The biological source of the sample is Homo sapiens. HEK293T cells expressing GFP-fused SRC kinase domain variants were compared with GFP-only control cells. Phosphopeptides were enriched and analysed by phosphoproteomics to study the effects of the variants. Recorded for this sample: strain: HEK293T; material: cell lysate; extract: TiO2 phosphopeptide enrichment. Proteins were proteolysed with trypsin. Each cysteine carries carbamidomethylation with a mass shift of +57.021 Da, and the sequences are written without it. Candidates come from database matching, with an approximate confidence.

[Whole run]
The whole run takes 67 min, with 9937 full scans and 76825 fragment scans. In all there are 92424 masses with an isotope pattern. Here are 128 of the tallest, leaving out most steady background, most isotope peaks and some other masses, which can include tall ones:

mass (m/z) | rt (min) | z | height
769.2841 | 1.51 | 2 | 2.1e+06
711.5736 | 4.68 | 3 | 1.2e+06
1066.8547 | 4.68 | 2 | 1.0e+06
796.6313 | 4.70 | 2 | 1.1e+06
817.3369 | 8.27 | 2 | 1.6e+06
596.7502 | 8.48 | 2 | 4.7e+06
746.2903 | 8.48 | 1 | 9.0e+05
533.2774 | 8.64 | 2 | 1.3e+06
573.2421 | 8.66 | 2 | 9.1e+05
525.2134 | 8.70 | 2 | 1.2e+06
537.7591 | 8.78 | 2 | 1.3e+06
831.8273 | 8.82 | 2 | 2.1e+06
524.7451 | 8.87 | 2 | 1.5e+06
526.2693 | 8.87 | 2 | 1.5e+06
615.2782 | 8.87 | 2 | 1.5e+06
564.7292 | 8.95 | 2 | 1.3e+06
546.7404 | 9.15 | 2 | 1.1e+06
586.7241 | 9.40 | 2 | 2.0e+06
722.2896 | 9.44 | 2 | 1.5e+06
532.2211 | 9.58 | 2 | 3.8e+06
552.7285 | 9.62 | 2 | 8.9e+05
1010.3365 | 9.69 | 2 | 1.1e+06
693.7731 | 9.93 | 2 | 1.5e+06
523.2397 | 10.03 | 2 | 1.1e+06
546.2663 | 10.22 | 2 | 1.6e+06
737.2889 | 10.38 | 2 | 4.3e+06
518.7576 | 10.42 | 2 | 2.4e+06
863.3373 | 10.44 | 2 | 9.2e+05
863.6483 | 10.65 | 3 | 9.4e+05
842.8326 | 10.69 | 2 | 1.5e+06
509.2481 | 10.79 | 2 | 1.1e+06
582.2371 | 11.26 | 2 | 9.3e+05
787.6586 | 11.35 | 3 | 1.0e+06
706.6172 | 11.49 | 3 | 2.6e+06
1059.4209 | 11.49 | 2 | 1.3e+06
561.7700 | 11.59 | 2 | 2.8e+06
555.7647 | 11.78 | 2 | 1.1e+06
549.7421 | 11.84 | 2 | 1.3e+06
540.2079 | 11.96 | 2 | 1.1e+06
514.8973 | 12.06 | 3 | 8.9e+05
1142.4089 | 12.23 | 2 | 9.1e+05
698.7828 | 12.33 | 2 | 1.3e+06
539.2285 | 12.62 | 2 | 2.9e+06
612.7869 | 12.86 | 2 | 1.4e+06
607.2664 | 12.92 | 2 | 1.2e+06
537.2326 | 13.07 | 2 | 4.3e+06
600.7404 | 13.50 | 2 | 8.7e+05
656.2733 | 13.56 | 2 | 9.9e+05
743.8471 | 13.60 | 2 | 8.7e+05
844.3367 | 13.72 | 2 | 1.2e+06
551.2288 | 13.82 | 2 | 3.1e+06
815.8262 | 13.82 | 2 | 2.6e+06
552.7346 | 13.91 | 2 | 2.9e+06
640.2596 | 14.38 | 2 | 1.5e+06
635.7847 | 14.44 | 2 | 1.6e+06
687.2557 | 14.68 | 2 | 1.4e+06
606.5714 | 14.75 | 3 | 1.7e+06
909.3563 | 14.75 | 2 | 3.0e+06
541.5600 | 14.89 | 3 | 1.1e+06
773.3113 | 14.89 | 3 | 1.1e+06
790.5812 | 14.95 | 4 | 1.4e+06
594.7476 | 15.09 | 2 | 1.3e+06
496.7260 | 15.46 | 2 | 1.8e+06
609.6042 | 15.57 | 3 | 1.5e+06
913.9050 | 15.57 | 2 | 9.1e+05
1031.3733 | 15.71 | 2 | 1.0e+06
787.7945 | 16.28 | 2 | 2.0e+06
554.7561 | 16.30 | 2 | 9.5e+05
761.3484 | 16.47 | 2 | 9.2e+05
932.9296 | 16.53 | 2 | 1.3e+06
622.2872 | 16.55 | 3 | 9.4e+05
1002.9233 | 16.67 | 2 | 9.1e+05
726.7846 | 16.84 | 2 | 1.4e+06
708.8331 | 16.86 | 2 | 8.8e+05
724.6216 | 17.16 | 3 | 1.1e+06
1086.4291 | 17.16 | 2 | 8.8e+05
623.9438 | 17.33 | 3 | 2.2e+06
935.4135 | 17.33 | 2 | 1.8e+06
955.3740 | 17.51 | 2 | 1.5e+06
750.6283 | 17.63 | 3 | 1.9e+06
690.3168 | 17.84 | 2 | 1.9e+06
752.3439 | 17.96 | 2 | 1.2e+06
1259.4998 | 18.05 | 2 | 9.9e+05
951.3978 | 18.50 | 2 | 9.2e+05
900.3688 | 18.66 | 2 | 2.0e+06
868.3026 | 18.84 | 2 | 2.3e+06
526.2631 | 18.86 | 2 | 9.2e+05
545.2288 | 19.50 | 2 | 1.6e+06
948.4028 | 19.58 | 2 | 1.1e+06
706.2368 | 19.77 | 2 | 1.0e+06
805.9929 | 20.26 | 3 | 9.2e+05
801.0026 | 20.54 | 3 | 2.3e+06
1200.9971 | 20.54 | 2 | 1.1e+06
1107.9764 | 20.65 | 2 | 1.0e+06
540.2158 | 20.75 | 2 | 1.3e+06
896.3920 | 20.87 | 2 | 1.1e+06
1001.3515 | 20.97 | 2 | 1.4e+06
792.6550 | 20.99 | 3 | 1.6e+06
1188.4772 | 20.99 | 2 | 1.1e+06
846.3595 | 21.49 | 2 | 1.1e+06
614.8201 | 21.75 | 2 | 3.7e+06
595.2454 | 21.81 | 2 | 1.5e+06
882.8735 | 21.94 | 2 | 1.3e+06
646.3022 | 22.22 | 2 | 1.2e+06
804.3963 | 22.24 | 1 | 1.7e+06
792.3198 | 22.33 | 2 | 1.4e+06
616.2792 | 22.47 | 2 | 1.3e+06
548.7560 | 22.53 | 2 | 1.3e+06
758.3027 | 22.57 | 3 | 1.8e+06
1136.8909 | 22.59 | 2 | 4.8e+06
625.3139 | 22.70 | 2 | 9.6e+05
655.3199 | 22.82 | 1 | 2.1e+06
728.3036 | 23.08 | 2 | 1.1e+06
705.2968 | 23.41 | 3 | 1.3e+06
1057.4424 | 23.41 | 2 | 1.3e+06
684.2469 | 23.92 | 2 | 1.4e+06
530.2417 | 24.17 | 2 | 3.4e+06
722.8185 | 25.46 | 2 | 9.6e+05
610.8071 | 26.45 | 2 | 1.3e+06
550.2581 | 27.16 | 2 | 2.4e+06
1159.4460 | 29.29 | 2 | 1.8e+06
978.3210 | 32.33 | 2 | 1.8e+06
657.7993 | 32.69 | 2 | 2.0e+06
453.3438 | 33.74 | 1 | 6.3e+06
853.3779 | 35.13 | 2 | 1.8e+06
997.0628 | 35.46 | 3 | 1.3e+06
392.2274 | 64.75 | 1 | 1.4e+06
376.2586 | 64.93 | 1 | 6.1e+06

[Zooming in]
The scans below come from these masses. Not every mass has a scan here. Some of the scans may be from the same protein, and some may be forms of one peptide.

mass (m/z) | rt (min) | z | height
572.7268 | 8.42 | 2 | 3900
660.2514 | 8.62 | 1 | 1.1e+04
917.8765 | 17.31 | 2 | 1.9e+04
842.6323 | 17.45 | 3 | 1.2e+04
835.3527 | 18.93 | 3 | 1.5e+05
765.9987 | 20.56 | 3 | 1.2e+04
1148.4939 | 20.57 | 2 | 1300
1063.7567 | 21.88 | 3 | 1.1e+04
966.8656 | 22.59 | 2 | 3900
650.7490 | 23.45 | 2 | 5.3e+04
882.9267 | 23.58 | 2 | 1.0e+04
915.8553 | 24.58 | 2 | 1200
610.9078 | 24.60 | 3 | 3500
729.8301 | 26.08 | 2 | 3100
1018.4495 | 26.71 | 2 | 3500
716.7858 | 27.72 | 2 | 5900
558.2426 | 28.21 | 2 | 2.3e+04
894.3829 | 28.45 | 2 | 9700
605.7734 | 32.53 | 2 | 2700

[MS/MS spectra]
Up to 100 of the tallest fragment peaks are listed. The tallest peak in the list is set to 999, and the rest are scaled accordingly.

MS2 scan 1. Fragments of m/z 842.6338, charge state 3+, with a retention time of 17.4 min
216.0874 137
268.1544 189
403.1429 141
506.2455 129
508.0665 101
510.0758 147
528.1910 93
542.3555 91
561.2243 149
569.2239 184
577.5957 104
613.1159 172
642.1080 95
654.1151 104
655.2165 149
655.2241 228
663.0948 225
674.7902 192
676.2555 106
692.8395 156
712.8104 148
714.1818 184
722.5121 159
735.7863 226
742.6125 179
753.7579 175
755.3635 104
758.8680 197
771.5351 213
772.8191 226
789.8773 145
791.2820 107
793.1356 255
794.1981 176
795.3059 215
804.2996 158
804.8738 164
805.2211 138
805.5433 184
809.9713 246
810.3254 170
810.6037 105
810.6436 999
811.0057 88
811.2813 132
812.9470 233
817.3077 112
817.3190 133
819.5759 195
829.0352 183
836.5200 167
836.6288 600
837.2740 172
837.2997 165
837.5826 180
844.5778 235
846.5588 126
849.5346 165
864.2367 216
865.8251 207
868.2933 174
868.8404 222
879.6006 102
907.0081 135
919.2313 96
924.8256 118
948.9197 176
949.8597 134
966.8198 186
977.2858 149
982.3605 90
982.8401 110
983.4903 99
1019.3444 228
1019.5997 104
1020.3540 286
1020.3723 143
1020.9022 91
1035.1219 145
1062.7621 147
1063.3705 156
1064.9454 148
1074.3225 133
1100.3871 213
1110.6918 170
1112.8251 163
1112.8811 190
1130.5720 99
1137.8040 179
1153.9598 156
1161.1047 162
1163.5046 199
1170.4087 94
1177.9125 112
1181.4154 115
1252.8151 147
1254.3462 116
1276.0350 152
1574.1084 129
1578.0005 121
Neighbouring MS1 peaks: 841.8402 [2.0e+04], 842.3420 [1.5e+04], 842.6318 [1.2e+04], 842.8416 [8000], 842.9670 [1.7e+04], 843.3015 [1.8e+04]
Peptide call: GEDTEMQNDSFHS[Phospho]DS[Phospho]HMDRK - tentative, 45%; or GEDTEMQNDS[Phospho]FHSDS[Phospho]HMDRK - doubtful, 35%; or GEDTEMQNDS[Phospho]FHS[Phospho]DSHMDRK - doubtful, 10%
Positional isomers that this scan does not fully resolve.
Source protein: Protein IWS1 homolog (IWS1, Q96ST2)
Peak labels, assuming the first:
mz,ion
403.1429,b4
753.7579,y11²⁺
755.3635,y6-H3PO4
791.2820,b7
809.9713,p-H3PO4³⁺
811.2813,y12²⁺
836.6288,p-H2O³⁺
837.2740,b14²⁺
868.2933,y13²⁺
1020.3540,b9
1112.8811,y17²⁺
1170.4087,y18²⁺

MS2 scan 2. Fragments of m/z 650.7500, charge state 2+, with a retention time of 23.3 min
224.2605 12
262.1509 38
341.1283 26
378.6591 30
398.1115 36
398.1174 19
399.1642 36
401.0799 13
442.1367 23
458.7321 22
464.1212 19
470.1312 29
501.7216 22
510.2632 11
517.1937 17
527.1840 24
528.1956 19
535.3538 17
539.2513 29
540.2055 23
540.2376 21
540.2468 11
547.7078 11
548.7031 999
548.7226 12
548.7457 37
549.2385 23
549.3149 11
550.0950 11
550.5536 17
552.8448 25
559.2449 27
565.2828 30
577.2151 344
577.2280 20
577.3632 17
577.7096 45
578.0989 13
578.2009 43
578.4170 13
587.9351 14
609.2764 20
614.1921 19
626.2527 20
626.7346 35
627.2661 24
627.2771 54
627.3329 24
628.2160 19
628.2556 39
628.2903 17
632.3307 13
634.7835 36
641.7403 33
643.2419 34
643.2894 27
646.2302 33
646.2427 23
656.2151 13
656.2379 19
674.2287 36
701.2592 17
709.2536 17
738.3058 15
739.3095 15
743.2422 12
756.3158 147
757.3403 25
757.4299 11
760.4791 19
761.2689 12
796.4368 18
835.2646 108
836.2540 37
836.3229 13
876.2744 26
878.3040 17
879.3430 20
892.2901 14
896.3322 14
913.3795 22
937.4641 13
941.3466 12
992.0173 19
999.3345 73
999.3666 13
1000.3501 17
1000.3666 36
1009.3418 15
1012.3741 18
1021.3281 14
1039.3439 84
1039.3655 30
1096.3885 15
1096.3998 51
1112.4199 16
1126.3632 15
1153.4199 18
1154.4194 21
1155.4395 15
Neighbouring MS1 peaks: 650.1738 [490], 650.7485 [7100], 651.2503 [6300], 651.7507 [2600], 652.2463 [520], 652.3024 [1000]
Peptide call: FGPY[Phospho]ESYDSR - confident, 99%
Source protein: DBIRD complex subunit ZNF326 (ZNF326, Q5BKZ1)
Peak labels:
mz,ion
262.1509,y2
378.6591,y6²⁺
398.1115,internal GPY[Phospho]
470.1312,internal PY[Phospho]E
540.2376,y4
548.7031,y8²⁺
577.2151,y9²⁺
627.2771,y5
641.7403,p-H2O²⁺
646.2302,a5
656.2151,b5-H2O
674.2287,b5
738.3058,y6-H2O
743.2422,b6-H2O
756.3158,y6
761.2689,b6
999.3345,y7
1021.3281,b8-H2O
1039.3439,b8
1096.3998,y8
1126.3632,b9
1153.4199,y9
1154.4194,y9 iso1

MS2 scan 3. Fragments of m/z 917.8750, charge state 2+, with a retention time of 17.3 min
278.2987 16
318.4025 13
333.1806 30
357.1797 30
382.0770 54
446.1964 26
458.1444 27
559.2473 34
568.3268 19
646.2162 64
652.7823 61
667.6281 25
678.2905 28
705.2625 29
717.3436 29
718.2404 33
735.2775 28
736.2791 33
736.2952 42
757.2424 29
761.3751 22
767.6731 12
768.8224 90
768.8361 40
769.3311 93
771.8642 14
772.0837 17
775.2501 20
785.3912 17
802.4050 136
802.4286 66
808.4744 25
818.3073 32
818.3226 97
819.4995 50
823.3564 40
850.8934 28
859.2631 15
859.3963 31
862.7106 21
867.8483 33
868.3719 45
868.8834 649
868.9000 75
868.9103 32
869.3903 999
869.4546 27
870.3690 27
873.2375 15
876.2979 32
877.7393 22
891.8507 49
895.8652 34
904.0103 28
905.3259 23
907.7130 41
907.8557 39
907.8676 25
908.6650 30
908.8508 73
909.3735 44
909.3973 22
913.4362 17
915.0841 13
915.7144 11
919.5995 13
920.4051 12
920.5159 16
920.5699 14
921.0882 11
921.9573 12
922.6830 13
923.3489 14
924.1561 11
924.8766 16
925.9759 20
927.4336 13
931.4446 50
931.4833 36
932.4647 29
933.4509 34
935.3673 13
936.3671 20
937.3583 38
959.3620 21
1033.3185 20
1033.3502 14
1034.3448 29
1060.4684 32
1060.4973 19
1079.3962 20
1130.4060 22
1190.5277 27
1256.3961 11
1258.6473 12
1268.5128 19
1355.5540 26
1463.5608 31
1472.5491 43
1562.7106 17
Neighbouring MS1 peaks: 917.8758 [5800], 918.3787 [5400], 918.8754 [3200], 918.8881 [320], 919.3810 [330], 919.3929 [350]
Peptide call: TVYS[Phospho]DEEEPKDESAR - leaning, 70%
Source protein: Membrane-associated progesterone receptor component 1 (PGRMC1, O00264), if the peptide is right
Peak labels:
mz,ion
559.2473,y5-H2O
646.2162,b5
652.7823,y11²⁺
736.2791,y12²⁺
757.2424,b6-H2O
768.8224,y13-H3PO4²⁺
769.3311,y13-H3PO4²⁺ iso1
775.2501,b6
785.3912,y7-NH3
802.4050,y7
868.8834,p-H3PO4²⁺
869.3903,p-H3PO4²⁺ iso1
908.8508,p-H2O²⁺
909.3735,p-NH3²⁺
913.4362,y8-H2O
931.4446,y8
935.3673,b8-H3PO4
1033.3502,b8
1060.4973,y9
1130.4060,b9

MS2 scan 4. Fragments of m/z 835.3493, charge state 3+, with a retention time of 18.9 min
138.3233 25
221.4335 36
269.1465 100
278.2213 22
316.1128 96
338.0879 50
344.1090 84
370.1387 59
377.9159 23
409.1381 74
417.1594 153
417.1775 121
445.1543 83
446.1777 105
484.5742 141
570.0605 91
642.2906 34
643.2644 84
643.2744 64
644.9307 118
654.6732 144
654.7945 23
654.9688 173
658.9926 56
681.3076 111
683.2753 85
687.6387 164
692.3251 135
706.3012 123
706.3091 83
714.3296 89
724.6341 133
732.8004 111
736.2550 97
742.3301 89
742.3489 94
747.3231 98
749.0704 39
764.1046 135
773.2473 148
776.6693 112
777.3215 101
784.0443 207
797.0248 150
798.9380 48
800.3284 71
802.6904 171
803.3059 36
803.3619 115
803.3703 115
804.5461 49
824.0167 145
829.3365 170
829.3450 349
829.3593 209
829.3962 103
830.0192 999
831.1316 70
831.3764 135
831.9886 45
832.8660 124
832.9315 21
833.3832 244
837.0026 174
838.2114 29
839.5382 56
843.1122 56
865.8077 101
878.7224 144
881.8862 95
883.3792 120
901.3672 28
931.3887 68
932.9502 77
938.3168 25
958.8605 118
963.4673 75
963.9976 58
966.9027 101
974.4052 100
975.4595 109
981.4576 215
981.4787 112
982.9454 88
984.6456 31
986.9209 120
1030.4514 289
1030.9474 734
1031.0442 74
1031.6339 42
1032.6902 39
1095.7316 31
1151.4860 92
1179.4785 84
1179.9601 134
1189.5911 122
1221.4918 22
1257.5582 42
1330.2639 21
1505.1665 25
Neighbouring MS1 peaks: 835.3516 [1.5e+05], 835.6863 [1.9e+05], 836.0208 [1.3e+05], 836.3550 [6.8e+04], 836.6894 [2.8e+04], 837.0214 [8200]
Peptide call: EGEEPTVYSDEEEPKDES[Phospho]ARK - tentative, 60%; or EGEEPTVYS[Phospho]DEEEPKDESARK - doubtful, 25%
Positional isomers that this scan does not fully resolve.
Source protein: Membrane-associated progesterone receptor component 1 (PGRMC1, O00264)
Peak labels, assuming the first:
mz,ion
316.1128,b3
417.1594,a4
445.1543,b4
643.2644,b6
714.3296,a7
742.3301,b7
800.3284,y13²⁺
802.6904,p-H3PO4³⁺
829.3450,p-H2O³⁺
832.8660,y14-H3PO4²⁺
931.3887,y15²⁺
932.9502,y16-H3PO4²⁺
974.4052,b9-H2O
981.4576,y17-H3PO4²⁺
1030.4514,y17²⁺
1179.4785,b20²⁺

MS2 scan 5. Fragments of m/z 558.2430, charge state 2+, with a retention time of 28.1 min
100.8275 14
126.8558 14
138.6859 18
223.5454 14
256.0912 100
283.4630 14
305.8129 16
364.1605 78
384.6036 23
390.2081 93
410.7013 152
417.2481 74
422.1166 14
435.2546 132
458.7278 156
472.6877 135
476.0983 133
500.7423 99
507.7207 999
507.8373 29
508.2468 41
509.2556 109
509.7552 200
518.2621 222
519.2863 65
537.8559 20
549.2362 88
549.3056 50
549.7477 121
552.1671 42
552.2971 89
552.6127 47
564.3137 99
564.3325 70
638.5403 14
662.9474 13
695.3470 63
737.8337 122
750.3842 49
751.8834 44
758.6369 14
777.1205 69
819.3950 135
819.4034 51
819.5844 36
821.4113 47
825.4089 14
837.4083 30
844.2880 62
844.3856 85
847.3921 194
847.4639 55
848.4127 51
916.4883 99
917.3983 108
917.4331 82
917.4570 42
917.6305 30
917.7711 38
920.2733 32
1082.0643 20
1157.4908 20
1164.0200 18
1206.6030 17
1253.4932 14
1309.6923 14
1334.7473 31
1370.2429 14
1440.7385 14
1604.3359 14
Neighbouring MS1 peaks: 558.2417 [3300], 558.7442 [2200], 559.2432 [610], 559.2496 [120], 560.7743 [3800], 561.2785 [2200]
Peptide call: TPS[Phospho]GEFLER - fairly confident, 95%
Source protein: FAS-associated factor 1 (FAF1, Q9UNN5)
Peak labels:
mz,ion
417.2481,y3
458.7278,y8-H3PO4²⁺
507.7207,y8²⁺
509.2556,p-H3PO4²⁺
549.2362,p-H2O²⁺
552.1671,b5
564.3137,y4
750.3842,y6
819.4034,y7-H3PO4

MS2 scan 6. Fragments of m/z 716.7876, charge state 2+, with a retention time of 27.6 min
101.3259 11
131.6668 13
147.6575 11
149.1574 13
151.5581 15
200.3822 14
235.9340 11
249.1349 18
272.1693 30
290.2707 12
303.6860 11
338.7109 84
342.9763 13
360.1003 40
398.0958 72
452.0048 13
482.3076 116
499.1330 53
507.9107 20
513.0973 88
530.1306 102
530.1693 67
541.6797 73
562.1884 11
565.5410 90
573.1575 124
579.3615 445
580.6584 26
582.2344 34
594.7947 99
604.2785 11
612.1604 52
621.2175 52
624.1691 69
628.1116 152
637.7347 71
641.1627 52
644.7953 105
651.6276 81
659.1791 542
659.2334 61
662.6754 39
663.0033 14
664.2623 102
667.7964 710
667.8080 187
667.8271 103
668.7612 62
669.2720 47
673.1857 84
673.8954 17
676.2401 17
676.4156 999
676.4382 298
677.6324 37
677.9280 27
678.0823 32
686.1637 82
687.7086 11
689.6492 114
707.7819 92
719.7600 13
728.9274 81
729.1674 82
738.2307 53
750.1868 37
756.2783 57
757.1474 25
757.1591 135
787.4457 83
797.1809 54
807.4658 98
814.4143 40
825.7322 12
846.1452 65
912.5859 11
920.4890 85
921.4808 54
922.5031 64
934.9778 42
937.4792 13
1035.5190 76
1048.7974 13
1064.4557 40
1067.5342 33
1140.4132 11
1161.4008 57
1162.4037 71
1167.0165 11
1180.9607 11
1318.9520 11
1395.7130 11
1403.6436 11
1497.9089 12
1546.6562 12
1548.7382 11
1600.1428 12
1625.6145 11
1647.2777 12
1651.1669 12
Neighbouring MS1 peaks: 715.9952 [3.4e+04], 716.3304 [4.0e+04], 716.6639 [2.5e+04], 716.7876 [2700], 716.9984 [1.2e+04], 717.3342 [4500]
Peptide call: DS[Phospho]DDDEPPPLPR - confident, 99%
Source protein: Membrane-associated progesterone receptor component 1 (PGRMC1, O00264)
Peak labels:
mz,ion
272.1693,y2
338.7109,y6²⁺
482.3076,y4
530.1306,b5-H3PO4
579.3615,y5
628.1116,b5
659.1791,b6-H3PO4
667.7964,p-H3PO4²⁺
676.4156,y6
707.7819,p-H2O²⁺
729.1674,a6
757.1591,b6
787.4457,y7-H2O
920.4890,y8
1035.5190,y9
1161.4008,b10
1162.4037,b10 iso1

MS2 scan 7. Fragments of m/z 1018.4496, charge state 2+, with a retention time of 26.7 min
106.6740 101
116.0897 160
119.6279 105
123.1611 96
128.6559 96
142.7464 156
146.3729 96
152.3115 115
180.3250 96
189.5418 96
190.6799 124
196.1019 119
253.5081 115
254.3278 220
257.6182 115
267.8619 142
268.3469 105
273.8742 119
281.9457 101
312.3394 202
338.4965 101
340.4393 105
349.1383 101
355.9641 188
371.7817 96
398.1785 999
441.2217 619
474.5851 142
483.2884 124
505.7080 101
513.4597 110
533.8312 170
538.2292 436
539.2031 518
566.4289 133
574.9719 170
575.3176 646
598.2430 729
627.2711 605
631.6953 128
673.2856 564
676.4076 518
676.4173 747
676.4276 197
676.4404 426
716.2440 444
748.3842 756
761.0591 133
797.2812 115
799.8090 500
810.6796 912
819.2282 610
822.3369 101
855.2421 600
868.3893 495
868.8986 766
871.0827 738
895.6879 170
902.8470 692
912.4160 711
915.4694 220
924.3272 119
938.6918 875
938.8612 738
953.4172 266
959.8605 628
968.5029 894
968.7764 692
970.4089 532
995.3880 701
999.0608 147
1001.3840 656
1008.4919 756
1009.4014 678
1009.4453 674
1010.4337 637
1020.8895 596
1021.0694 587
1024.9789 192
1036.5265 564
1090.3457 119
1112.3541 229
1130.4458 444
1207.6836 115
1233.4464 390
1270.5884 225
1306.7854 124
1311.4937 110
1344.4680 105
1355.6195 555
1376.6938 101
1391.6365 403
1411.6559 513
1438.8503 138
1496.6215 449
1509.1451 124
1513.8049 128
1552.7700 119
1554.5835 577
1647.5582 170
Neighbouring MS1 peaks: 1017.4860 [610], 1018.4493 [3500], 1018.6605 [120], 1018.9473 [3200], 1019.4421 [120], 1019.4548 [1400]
Peptide call: GDQPAASGDSDDDEPPPLPR - fairly confident, 90%
Source protein: Membrane-associated progesterone receptor component 1 (PGRMC1, O00264)
Peak labels:
mz,ion
627.2711,b7
676.4173,y6
868.3893,y17²⁺
868.8986,y17²⁺ iso1
1001.3840,b11
1009.4453,p-H2O²⁺
1496.6215,y14
1554.5835,b16

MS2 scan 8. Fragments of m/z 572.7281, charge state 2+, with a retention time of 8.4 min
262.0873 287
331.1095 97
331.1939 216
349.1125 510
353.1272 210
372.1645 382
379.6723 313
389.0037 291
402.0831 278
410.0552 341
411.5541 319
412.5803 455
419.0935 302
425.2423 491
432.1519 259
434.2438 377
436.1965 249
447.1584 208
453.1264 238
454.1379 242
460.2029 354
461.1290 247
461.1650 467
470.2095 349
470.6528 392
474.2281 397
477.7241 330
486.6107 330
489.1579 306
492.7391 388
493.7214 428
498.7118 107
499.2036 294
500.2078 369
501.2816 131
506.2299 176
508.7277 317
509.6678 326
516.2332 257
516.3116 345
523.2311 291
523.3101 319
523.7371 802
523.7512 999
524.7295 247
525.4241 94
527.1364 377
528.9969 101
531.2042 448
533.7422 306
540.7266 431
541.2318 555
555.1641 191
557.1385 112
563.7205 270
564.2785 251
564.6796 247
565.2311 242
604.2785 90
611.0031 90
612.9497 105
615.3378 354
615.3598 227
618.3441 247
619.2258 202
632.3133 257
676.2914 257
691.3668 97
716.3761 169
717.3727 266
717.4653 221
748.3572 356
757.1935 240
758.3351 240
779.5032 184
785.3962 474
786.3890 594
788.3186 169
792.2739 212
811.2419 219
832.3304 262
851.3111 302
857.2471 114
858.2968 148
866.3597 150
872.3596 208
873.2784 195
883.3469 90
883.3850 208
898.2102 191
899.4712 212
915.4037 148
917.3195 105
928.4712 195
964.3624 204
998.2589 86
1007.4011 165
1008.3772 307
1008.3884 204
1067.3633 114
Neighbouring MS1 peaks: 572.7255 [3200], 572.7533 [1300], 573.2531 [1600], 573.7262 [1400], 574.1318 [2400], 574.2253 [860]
Peptide call: M[Oxidation]NS[Phospho]TGGQTPR - leaning, 80%; or M[Oxidation]NST[Phospho]GGQTPR - doubtful, 10%
Positional isomers that this scan does not fully resolve.
Source protein: Protein IWS1 homolog (IWS1, Q96ST2)
Peak labels, assuming the first:
mz,ion
262.0873,b2
331.1095,b3-H3PO4
432.1519,b4-H3PO4
499.2036,y9²⁺
501.2816,y4
523.7371,p-H3PO4²⁺
540.7266,p-CH4SO²⁺
541.2318,p-CH4SO²⁺ iso1
563.7205,p-H2O²⁺
716.3761,y7
785.3962,y8-H3PO4
866.3597,y8-NH3
872.3596,b9-H3PO4
873.2784,b8
883.3850,y8

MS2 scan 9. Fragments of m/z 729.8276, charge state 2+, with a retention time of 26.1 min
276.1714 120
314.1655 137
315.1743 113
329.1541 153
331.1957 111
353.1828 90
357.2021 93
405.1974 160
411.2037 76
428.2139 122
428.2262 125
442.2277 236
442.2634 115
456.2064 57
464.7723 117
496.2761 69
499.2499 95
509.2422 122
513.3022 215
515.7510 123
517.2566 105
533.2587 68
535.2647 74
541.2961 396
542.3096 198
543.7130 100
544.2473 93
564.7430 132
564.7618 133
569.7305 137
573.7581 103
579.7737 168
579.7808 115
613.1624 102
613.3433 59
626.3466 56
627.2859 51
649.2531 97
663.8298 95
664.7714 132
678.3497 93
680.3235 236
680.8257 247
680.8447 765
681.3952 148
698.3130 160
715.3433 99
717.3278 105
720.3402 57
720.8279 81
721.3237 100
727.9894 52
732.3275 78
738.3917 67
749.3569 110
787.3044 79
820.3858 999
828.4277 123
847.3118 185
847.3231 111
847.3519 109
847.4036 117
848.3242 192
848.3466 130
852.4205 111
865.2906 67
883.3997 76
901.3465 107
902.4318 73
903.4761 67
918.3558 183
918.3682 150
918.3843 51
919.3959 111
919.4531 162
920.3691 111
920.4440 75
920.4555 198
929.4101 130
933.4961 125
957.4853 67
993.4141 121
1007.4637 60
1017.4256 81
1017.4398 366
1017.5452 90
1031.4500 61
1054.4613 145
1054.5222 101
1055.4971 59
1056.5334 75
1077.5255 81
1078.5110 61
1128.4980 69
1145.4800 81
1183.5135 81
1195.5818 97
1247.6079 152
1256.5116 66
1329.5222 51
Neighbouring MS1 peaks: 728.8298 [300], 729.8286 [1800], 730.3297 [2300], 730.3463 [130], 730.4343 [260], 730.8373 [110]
Peptide call: IAEQVAS[Phospho]FQEEK - confident, 99%
Source protein: Catenin alpha-1 (CTNNA1, P35221)
Peak labels:
mz,ion
314.1655,b3
405.1974,y3
428.2139,internal AEQV
442.2277,b4
513.3022,a5
533.2587,y4
541.2961,b5
664.7714,y11-NH3²⁺
680.3235,y5
680.8447,p-H3PO4²⁺
720.8279,p-H2O²⁺
721.3237,p-NH3²⁺
820.3858,y7-H3PO4
828.4277,b8-H3PO4
847.3231,y6
918.3558,y7
919.4531,y8-H3PO4
1017.4256,y8
1054.4613,b9
1145.4800,y9
1183.5135,b10
1256.5116,y10-H2O

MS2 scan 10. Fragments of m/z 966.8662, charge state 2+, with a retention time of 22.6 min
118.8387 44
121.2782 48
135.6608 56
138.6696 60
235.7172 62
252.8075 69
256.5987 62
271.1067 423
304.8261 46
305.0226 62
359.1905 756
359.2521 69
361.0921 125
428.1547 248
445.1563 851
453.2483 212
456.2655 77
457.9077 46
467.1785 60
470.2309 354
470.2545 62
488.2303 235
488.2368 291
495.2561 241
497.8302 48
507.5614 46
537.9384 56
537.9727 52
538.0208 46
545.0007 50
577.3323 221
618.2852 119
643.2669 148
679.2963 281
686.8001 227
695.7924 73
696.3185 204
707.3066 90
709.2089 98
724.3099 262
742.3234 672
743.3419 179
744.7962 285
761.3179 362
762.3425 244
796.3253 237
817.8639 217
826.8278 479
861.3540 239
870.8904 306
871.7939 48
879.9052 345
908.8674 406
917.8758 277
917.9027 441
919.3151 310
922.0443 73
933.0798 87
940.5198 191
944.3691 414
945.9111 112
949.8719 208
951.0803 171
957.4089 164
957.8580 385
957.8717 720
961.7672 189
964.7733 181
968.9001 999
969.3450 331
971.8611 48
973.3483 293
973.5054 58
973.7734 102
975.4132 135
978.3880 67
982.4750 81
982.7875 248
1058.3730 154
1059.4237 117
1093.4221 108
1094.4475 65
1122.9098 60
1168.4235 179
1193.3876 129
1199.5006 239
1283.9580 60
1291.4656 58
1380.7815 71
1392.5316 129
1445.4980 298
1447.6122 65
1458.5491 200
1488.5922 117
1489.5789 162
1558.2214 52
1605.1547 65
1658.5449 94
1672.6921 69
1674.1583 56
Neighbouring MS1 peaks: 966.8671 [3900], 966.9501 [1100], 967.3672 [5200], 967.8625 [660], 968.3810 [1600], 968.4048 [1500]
Peptide call: no peptide assigned

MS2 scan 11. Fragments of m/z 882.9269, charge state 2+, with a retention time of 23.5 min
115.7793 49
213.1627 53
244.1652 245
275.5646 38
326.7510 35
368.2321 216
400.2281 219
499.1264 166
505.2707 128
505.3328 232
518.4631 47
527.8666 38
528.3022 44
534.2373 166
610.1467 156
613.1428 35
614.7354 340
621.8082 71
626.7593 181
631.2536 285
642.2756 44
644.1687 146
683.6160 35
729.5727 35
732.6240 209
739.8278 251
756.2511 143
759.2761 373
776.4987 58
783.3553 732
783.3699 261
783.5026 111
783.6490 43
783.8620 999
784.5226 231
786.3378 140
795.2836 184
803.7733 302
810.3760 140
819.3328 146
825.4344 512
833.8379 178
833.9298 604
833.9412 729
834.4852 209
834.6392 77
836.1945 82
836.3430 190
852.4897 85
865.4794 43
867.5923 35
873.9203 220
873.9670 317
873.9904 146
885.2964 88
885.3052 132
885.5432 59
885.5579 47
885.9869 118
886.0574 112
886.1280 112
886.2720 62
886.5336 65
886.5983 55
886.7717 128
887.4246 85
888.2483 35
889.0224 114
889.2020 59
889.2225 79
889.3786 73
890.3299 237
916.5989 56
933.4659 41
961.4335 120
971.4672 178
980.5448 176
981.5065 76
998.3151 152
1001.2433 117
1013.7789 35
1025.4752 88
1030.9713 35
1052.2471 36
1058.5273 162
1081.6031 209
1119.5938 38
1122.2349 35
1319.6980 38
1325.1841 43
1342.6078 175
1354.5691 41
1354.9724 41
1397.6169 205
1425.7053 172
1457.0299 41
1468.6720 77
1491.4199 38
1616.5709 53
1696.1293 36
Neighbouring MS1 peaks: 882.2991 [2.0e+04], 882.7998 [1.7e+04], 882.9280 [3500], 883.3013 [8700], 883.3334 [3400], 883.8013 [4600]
Peptide call: KAPAGPSLEETS[Phospho]VSSPK - doubtful, 25%; or KAPAGPSLEETSVSS[Phospho]PK - doubtful, 25%; or KAPAGPSLEETSVS[Phospho]SPK - doubtful, 15%; or KAPAGPSLEET[Phospho]SVSSPK - doubtful, 15%
Positional isomers that this scan does not fully resolve.
Source protein: HEAT repeat-containing protein 6 (HEATR6, Q6AI08), if the peptide is right
Peak labels, assuming the first:
mz,ion
244.1652,y2
368.2321,b4
505.2707,b6-NH3
621.8082,y12-H3PO4²⁺
783.3553,y15²⁺
833.9412,p-H3PO4²⁺
873.9203,p-H2O²⁺
1058.5273,y10-H3PO4
1397.6169,y13
1468.6720,y14

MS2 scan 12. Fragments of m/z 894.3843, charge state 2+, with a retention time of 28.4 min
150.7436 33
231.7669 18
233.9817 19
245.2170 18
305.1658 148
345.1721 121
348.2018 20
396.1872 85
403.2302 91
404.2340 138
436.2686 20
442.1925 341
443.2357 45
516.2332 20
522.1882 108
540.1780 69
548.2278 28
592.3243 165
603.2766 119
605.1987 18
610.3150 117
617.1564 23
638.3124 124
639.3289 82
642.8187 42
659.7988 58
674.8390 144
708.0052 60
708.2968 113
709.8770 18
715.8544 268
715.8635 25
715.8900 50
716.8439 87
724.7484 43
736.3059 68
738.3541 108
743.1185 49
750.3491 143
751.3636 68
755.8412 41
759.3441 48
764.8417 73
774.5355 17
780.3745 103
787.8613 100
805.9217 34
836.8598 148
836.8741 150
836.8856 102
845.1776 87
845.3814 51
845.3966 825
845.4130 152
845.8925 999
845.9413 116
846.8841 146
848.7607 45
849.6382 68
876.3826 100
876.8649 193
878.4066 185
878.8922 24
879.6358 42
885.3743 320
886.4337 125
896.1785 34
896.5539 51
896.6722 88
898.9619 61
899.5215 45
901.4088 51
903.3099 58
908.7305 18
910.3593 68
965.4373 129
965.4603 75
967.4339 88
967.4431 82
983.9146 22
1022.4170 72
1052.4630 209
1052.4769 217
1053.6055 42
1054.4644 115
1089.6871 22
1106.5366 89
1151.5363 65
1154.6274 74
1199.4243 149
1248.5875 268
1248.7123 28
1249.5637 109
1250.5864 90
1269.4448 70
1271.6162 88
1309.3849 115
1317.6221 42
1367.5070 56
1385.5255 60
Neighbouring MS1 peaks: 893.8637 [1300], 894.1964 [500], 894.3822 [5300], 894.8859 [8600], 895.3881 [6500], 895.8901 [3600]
Peptide call: DGSIS[Phospho]PVSSECSVVER - confident, 99%
Source protein: Zinc finger and BTB domain-containing protein 44 (ZBTB44, Q8NCP5)
Peak labels:
mz,ion
403.2302,y3
442.1925,b5-H3PO4
540.1780,b5
638.3124,b7-H3PO4
708.2968,y12²⁺
715.8544,y13-H3PO4²⁺
736.3059,b7
755.8412,y13-H2O²⁺
764.8417,y13²⁺
836.8598,y15²⁺
845.3966,p-H3PO4²⁺
845.8925,p-H3PO4²⁺ iso1
878.4066,y7
885.3743,p-H2O²⁺
910.3593,b9
965.4373,y8
1052.4630,y9
1151.5363,y10
1199.4243,b11
1248.5875,y11
1317.6221,y12-H3PO4
1367.5070,b13-H2O
1385.5255,b13

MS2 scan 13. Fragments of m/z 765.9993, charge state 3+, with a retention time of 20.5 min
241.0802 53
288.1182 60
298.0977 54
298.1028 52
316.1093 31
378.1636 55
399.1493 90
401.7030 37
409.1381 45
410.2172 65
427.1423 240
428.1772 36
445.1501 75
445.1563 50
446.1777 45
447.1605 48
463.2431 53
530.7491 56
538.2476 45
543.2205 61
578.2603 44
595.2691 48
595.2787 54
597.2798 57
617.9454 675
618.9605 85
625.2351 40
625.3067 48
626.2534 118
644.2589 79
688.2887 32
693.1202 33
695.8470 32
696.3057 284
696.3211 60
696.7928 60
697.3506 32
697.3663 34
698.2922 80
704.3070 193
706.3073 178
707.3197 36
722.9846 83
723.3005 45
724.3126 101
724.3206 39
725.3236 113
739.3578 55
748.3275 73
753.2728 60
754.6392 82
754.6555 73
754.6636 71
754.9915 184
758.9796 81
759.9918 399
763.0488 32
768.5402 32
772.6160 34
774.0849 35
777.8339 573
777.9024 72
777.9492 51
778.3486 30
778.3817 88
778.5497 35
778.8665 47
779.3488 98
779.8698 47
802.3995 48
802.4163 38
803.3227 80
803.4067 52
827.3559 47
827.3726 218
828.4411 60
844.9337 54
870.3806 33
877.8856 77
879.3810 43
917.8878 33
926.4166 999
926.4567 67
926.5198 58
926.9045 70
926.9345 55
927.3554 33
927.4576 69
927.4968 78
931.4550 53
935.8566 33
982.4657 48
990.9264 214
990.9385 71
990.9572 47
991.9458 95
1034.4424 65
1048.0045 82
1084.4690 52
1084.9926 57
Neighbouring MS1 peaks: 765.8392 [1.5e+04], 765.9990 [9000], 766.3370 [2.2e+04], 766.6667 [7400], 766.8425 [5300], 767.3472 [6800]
Peptide call: EGEEPTVYSDEEEPKDESAR - confident, 99%
Source protein: Membrane-associated progesterone receptor component 1 (PGRMC1, O00264)
Peak labels:
mz,ion
288.1182,a3
298.1028,b3-H2O
316.1093,b3
401.7030,y7²⁺
427.1423,b4-H2O
445.1563,b4
530.7491,y9²⁺
595.2691,y10²⁺
625.2351,b6-H2O
644.2589,y11-NH3²⁺
696.3057,y12²⁺
722.9846,y19³⁺
724.3126,b7-H2O
759.9918,p-H2O³⁺
777.8339,y13²⁺
802.3995,y7
827.3726,y14²⁺
877.8856,y15²⁺
917.8878,b16²⁺
926.4166,y16²⁺
931.4550,y8
990.9385,y17²⁺

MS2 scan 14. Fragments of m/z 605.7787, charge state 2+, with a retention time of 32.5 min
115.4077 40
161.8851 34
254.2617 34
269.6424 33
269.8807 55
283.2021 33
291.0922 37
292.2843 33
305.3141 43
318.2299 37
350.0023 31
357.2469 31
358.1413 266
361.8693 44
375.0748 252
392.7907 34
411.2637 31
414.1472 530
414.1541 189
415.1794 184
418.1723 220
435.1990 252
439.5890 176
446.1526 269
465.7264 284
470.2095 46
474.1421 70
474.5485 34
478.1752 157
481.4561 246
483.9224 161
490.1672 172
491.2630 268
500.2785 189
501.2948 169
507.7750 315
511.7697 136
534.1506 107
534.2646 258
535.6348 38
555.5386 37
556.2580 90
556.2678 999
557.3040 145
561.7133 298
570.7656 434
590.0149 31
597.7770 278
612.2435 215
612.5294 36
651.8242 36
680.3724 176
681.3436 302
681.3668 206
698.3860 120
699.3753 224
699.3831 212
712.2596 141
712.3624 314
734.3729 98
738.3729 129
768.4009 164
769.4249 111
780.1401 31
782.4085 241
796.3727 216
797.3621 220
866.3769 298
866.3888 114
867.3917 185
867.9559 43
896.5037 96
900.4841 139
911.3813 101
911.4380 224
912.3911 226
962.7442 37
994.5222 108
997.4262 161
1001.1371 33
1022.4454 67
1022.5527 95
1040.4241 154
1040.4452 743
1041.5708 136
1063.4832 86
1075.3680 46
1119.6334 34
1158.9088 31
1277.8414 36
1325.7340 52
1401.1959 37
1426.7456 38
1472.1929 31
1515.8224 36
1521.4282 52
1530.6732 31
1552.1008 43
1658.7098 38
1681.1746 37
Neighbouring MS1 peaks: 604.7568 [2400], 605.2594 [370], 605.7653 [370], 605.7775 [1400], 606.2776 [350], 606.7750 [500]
Peptide call: AVEDDFVEMR - confident, 99%
Source protein: Mini-chromosome maintenance complex-binding protein (MCMBP, Q9BTE3)
Peak labels:
mz,ion
415.1794,b4
418.1723,y3-NH3
435.1990,y3
534.2646,y4
681.3436,y5
796.3727,y6
911.3813,y7
1040.4452,y8

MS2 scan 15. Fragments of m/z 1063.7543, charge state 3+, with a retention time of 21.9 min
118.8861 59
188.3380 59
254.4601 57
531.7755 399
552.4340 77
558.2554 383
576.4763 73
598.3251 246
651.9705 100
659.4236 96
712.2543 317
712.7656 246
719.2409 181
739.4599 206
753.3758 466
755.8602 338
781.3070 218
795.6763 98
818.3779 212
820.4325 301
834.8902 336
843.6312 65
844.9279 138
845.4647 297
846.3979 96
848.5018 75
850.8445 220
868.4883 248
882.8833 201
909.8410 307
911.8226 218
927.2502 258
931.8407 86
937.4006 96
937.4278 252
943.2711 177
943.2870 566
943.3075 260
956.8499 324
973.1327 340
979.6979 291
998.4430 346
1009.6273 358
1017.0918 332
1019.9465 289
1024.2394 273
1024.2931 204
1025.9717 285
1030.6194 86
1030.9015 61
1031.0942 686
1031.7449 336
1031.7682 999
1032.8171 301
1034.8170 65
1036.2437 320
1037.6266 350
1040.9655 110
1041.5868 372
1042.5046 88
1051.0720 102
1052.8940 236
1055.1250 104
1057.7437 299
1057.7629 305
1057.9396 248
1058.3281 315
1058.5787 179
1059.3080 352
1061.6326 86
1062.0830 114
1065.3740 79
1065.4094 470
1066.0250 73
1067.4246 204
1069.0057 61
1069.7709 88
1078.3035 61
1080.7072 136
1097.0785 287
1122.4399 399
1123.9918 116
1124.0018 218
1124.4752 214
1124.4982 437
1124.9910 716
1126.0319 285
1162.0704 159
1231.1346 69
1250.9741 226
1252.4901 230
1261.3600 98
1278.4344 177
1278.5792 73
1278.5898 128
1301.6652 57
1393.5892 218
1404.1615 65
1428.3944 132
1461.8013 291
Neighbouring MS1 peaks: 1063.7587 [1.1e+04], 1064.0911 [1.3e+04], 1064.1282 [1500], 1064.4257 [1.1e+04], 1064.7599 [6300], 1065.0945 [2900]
Peptide call: no reliable match

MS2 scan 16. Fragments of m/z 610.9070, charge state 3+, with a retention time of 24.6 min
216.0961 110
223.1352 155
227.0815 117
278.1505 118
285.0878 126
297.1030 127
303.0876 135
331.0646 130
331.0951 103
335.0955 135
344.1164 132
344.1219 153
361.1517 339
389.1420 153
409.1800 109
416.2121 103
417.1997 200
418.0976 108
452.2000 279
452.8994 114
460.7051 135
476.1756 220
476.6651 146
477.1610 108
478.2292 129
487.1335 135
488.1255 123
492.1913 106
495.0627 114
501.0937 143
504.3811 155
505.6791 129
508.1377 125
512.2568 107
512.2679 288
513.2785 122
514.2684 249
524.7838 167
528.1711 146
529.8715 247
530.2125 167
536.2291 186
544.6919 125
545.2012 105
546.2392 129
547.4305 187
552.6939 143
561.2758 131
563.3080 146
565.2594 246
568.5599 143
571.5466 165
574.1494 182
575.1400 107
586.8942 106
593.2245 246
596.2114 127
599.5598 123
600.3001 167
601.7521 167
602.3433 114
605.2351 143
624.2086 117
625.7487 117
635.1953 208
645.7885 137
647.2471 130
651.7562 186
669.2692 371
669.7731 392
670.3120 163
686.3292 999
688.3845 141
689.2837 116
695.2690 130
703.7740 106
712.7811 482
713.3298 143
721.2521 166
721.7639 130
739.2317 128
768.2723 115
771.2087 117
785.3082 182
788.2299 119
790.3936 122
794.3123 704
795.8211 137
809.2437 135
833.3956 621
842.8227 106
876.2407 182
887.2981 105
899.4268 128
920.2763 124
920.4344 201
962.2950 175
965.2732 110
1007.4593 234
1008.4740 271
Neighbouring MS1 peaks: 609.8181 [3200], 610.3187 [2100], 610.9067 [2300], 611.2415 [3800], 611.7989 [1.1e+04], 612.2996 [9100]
Peptide call: ENYSSY[Phospho]SSFSSPHMK - confident, 99%
Source protein: DBIRD complex subunit ZNF326 (ZNF326, Q5BKZ1)
Peak labels:
mz,ion
216.0961,a2
278.1505,y2
389.1420,b3-H2O
409.1800,internal SSPH
417.1997,y7²⁺
418.0976,internal SSY[Phospho]
452.2000,y8-NH3²⁺
476.1756,b4-H2O
477.1610,b4-NH3
512.2679,y4
605.2351,p-NH3³⁺
625.7487,y10²⁺
669.2692,y11²⁺
669.7731,y11²⁺ iso1
686.3292,y6
703.7740,y12-H2O²⁺
712.7811,y12²⁺
768.2723,b13-H2O²⁺
785.3082,y13-H2O²⁺
794.3123,y13²⁺
833.3956,y7
842.8227,y14-NH3²⁺
920.4344,y8
1007.4593,y9

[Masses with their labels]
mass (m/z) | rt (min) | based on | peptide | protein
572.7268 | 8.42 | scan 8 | M[Oxidation]NS[Phospho]TGGQTPR (site uncertain) | IWS1
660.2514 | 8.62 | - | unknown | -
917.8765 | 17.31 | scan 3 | TVYS[Phospho]DEEEPKDESAR (uncertain) | PGRMC1, if the peptide is right
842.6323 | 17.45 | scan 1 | GEDTEMQNDSFHS[Phospho]DS[Phospho]HMDRK (site uncertain) | IWS1
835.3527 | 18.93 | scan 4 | EGEEPTVYSDEEEPKDES[Phospho]ARK (site uncertain) | PGRMC1
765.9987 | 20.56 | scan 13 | EGEEPTVYSDEEEPKDESAR | PGRMC1
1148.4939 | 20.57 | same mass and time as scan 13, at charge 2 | EGEEPTVYSDEEEPKDESAR | PGRMC1
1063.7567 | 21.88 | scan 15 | unknown | -
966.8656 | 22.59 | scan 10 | unknown | -
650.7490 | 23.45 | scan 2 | FGPY[Phospho]ESYDSR | ZNF326
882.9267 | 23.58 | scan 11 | KAPAGPSLEETS[Phospho]VSSPK (only a guess) | HEATR6, if the peptide is right
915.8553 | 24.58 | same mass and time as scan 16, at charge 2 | ENYSSY[Phospho]SSFSSPHMK | ZNF326
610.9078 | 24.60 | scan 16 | ENYSSY[Phospho]SSFSSPHMK | ZNF326
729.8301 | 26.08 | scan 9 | IAEQVAS[Phospho]FQEEK | CTNNA1
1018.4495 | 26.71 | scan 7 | GDQPAASGDSDDDEPPPLPR | PGRMC1
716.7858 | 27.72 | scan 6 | DS[Phospho]DDDEPPPLPR | PGRMC1
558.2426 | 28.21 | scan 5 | TPS[Phospho]GEFLER | FAF1
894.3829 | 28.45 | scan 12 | DGSIS[Phospho]PVSSECSVVER | ZBTB44
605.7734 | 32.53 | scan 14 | AVEDDFVEMR | MCMBP

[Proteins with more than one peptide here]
- Scans 1 and 8: 2 peptides of Protein IWS1 homolog (IWS1, Q96ST2). These scans cover residues 339-358 and 718-727 of its 819 residues.
- Scans 2 and 16: 2 peptides of DBIRD complex subunit ZNF326 (ZNF326, Q5BKZ1). These scans cover residues 71-80 and 152-166 of its 582 residues.
- Scans 4, 6, 7 and 13: 4 peptides of Membrane-associated progesterone receptor component 1 (PGRMC1, O00264). These scans cover residues 48-67 and 173-193 of its 195 residues. Scan 3 may belong here too.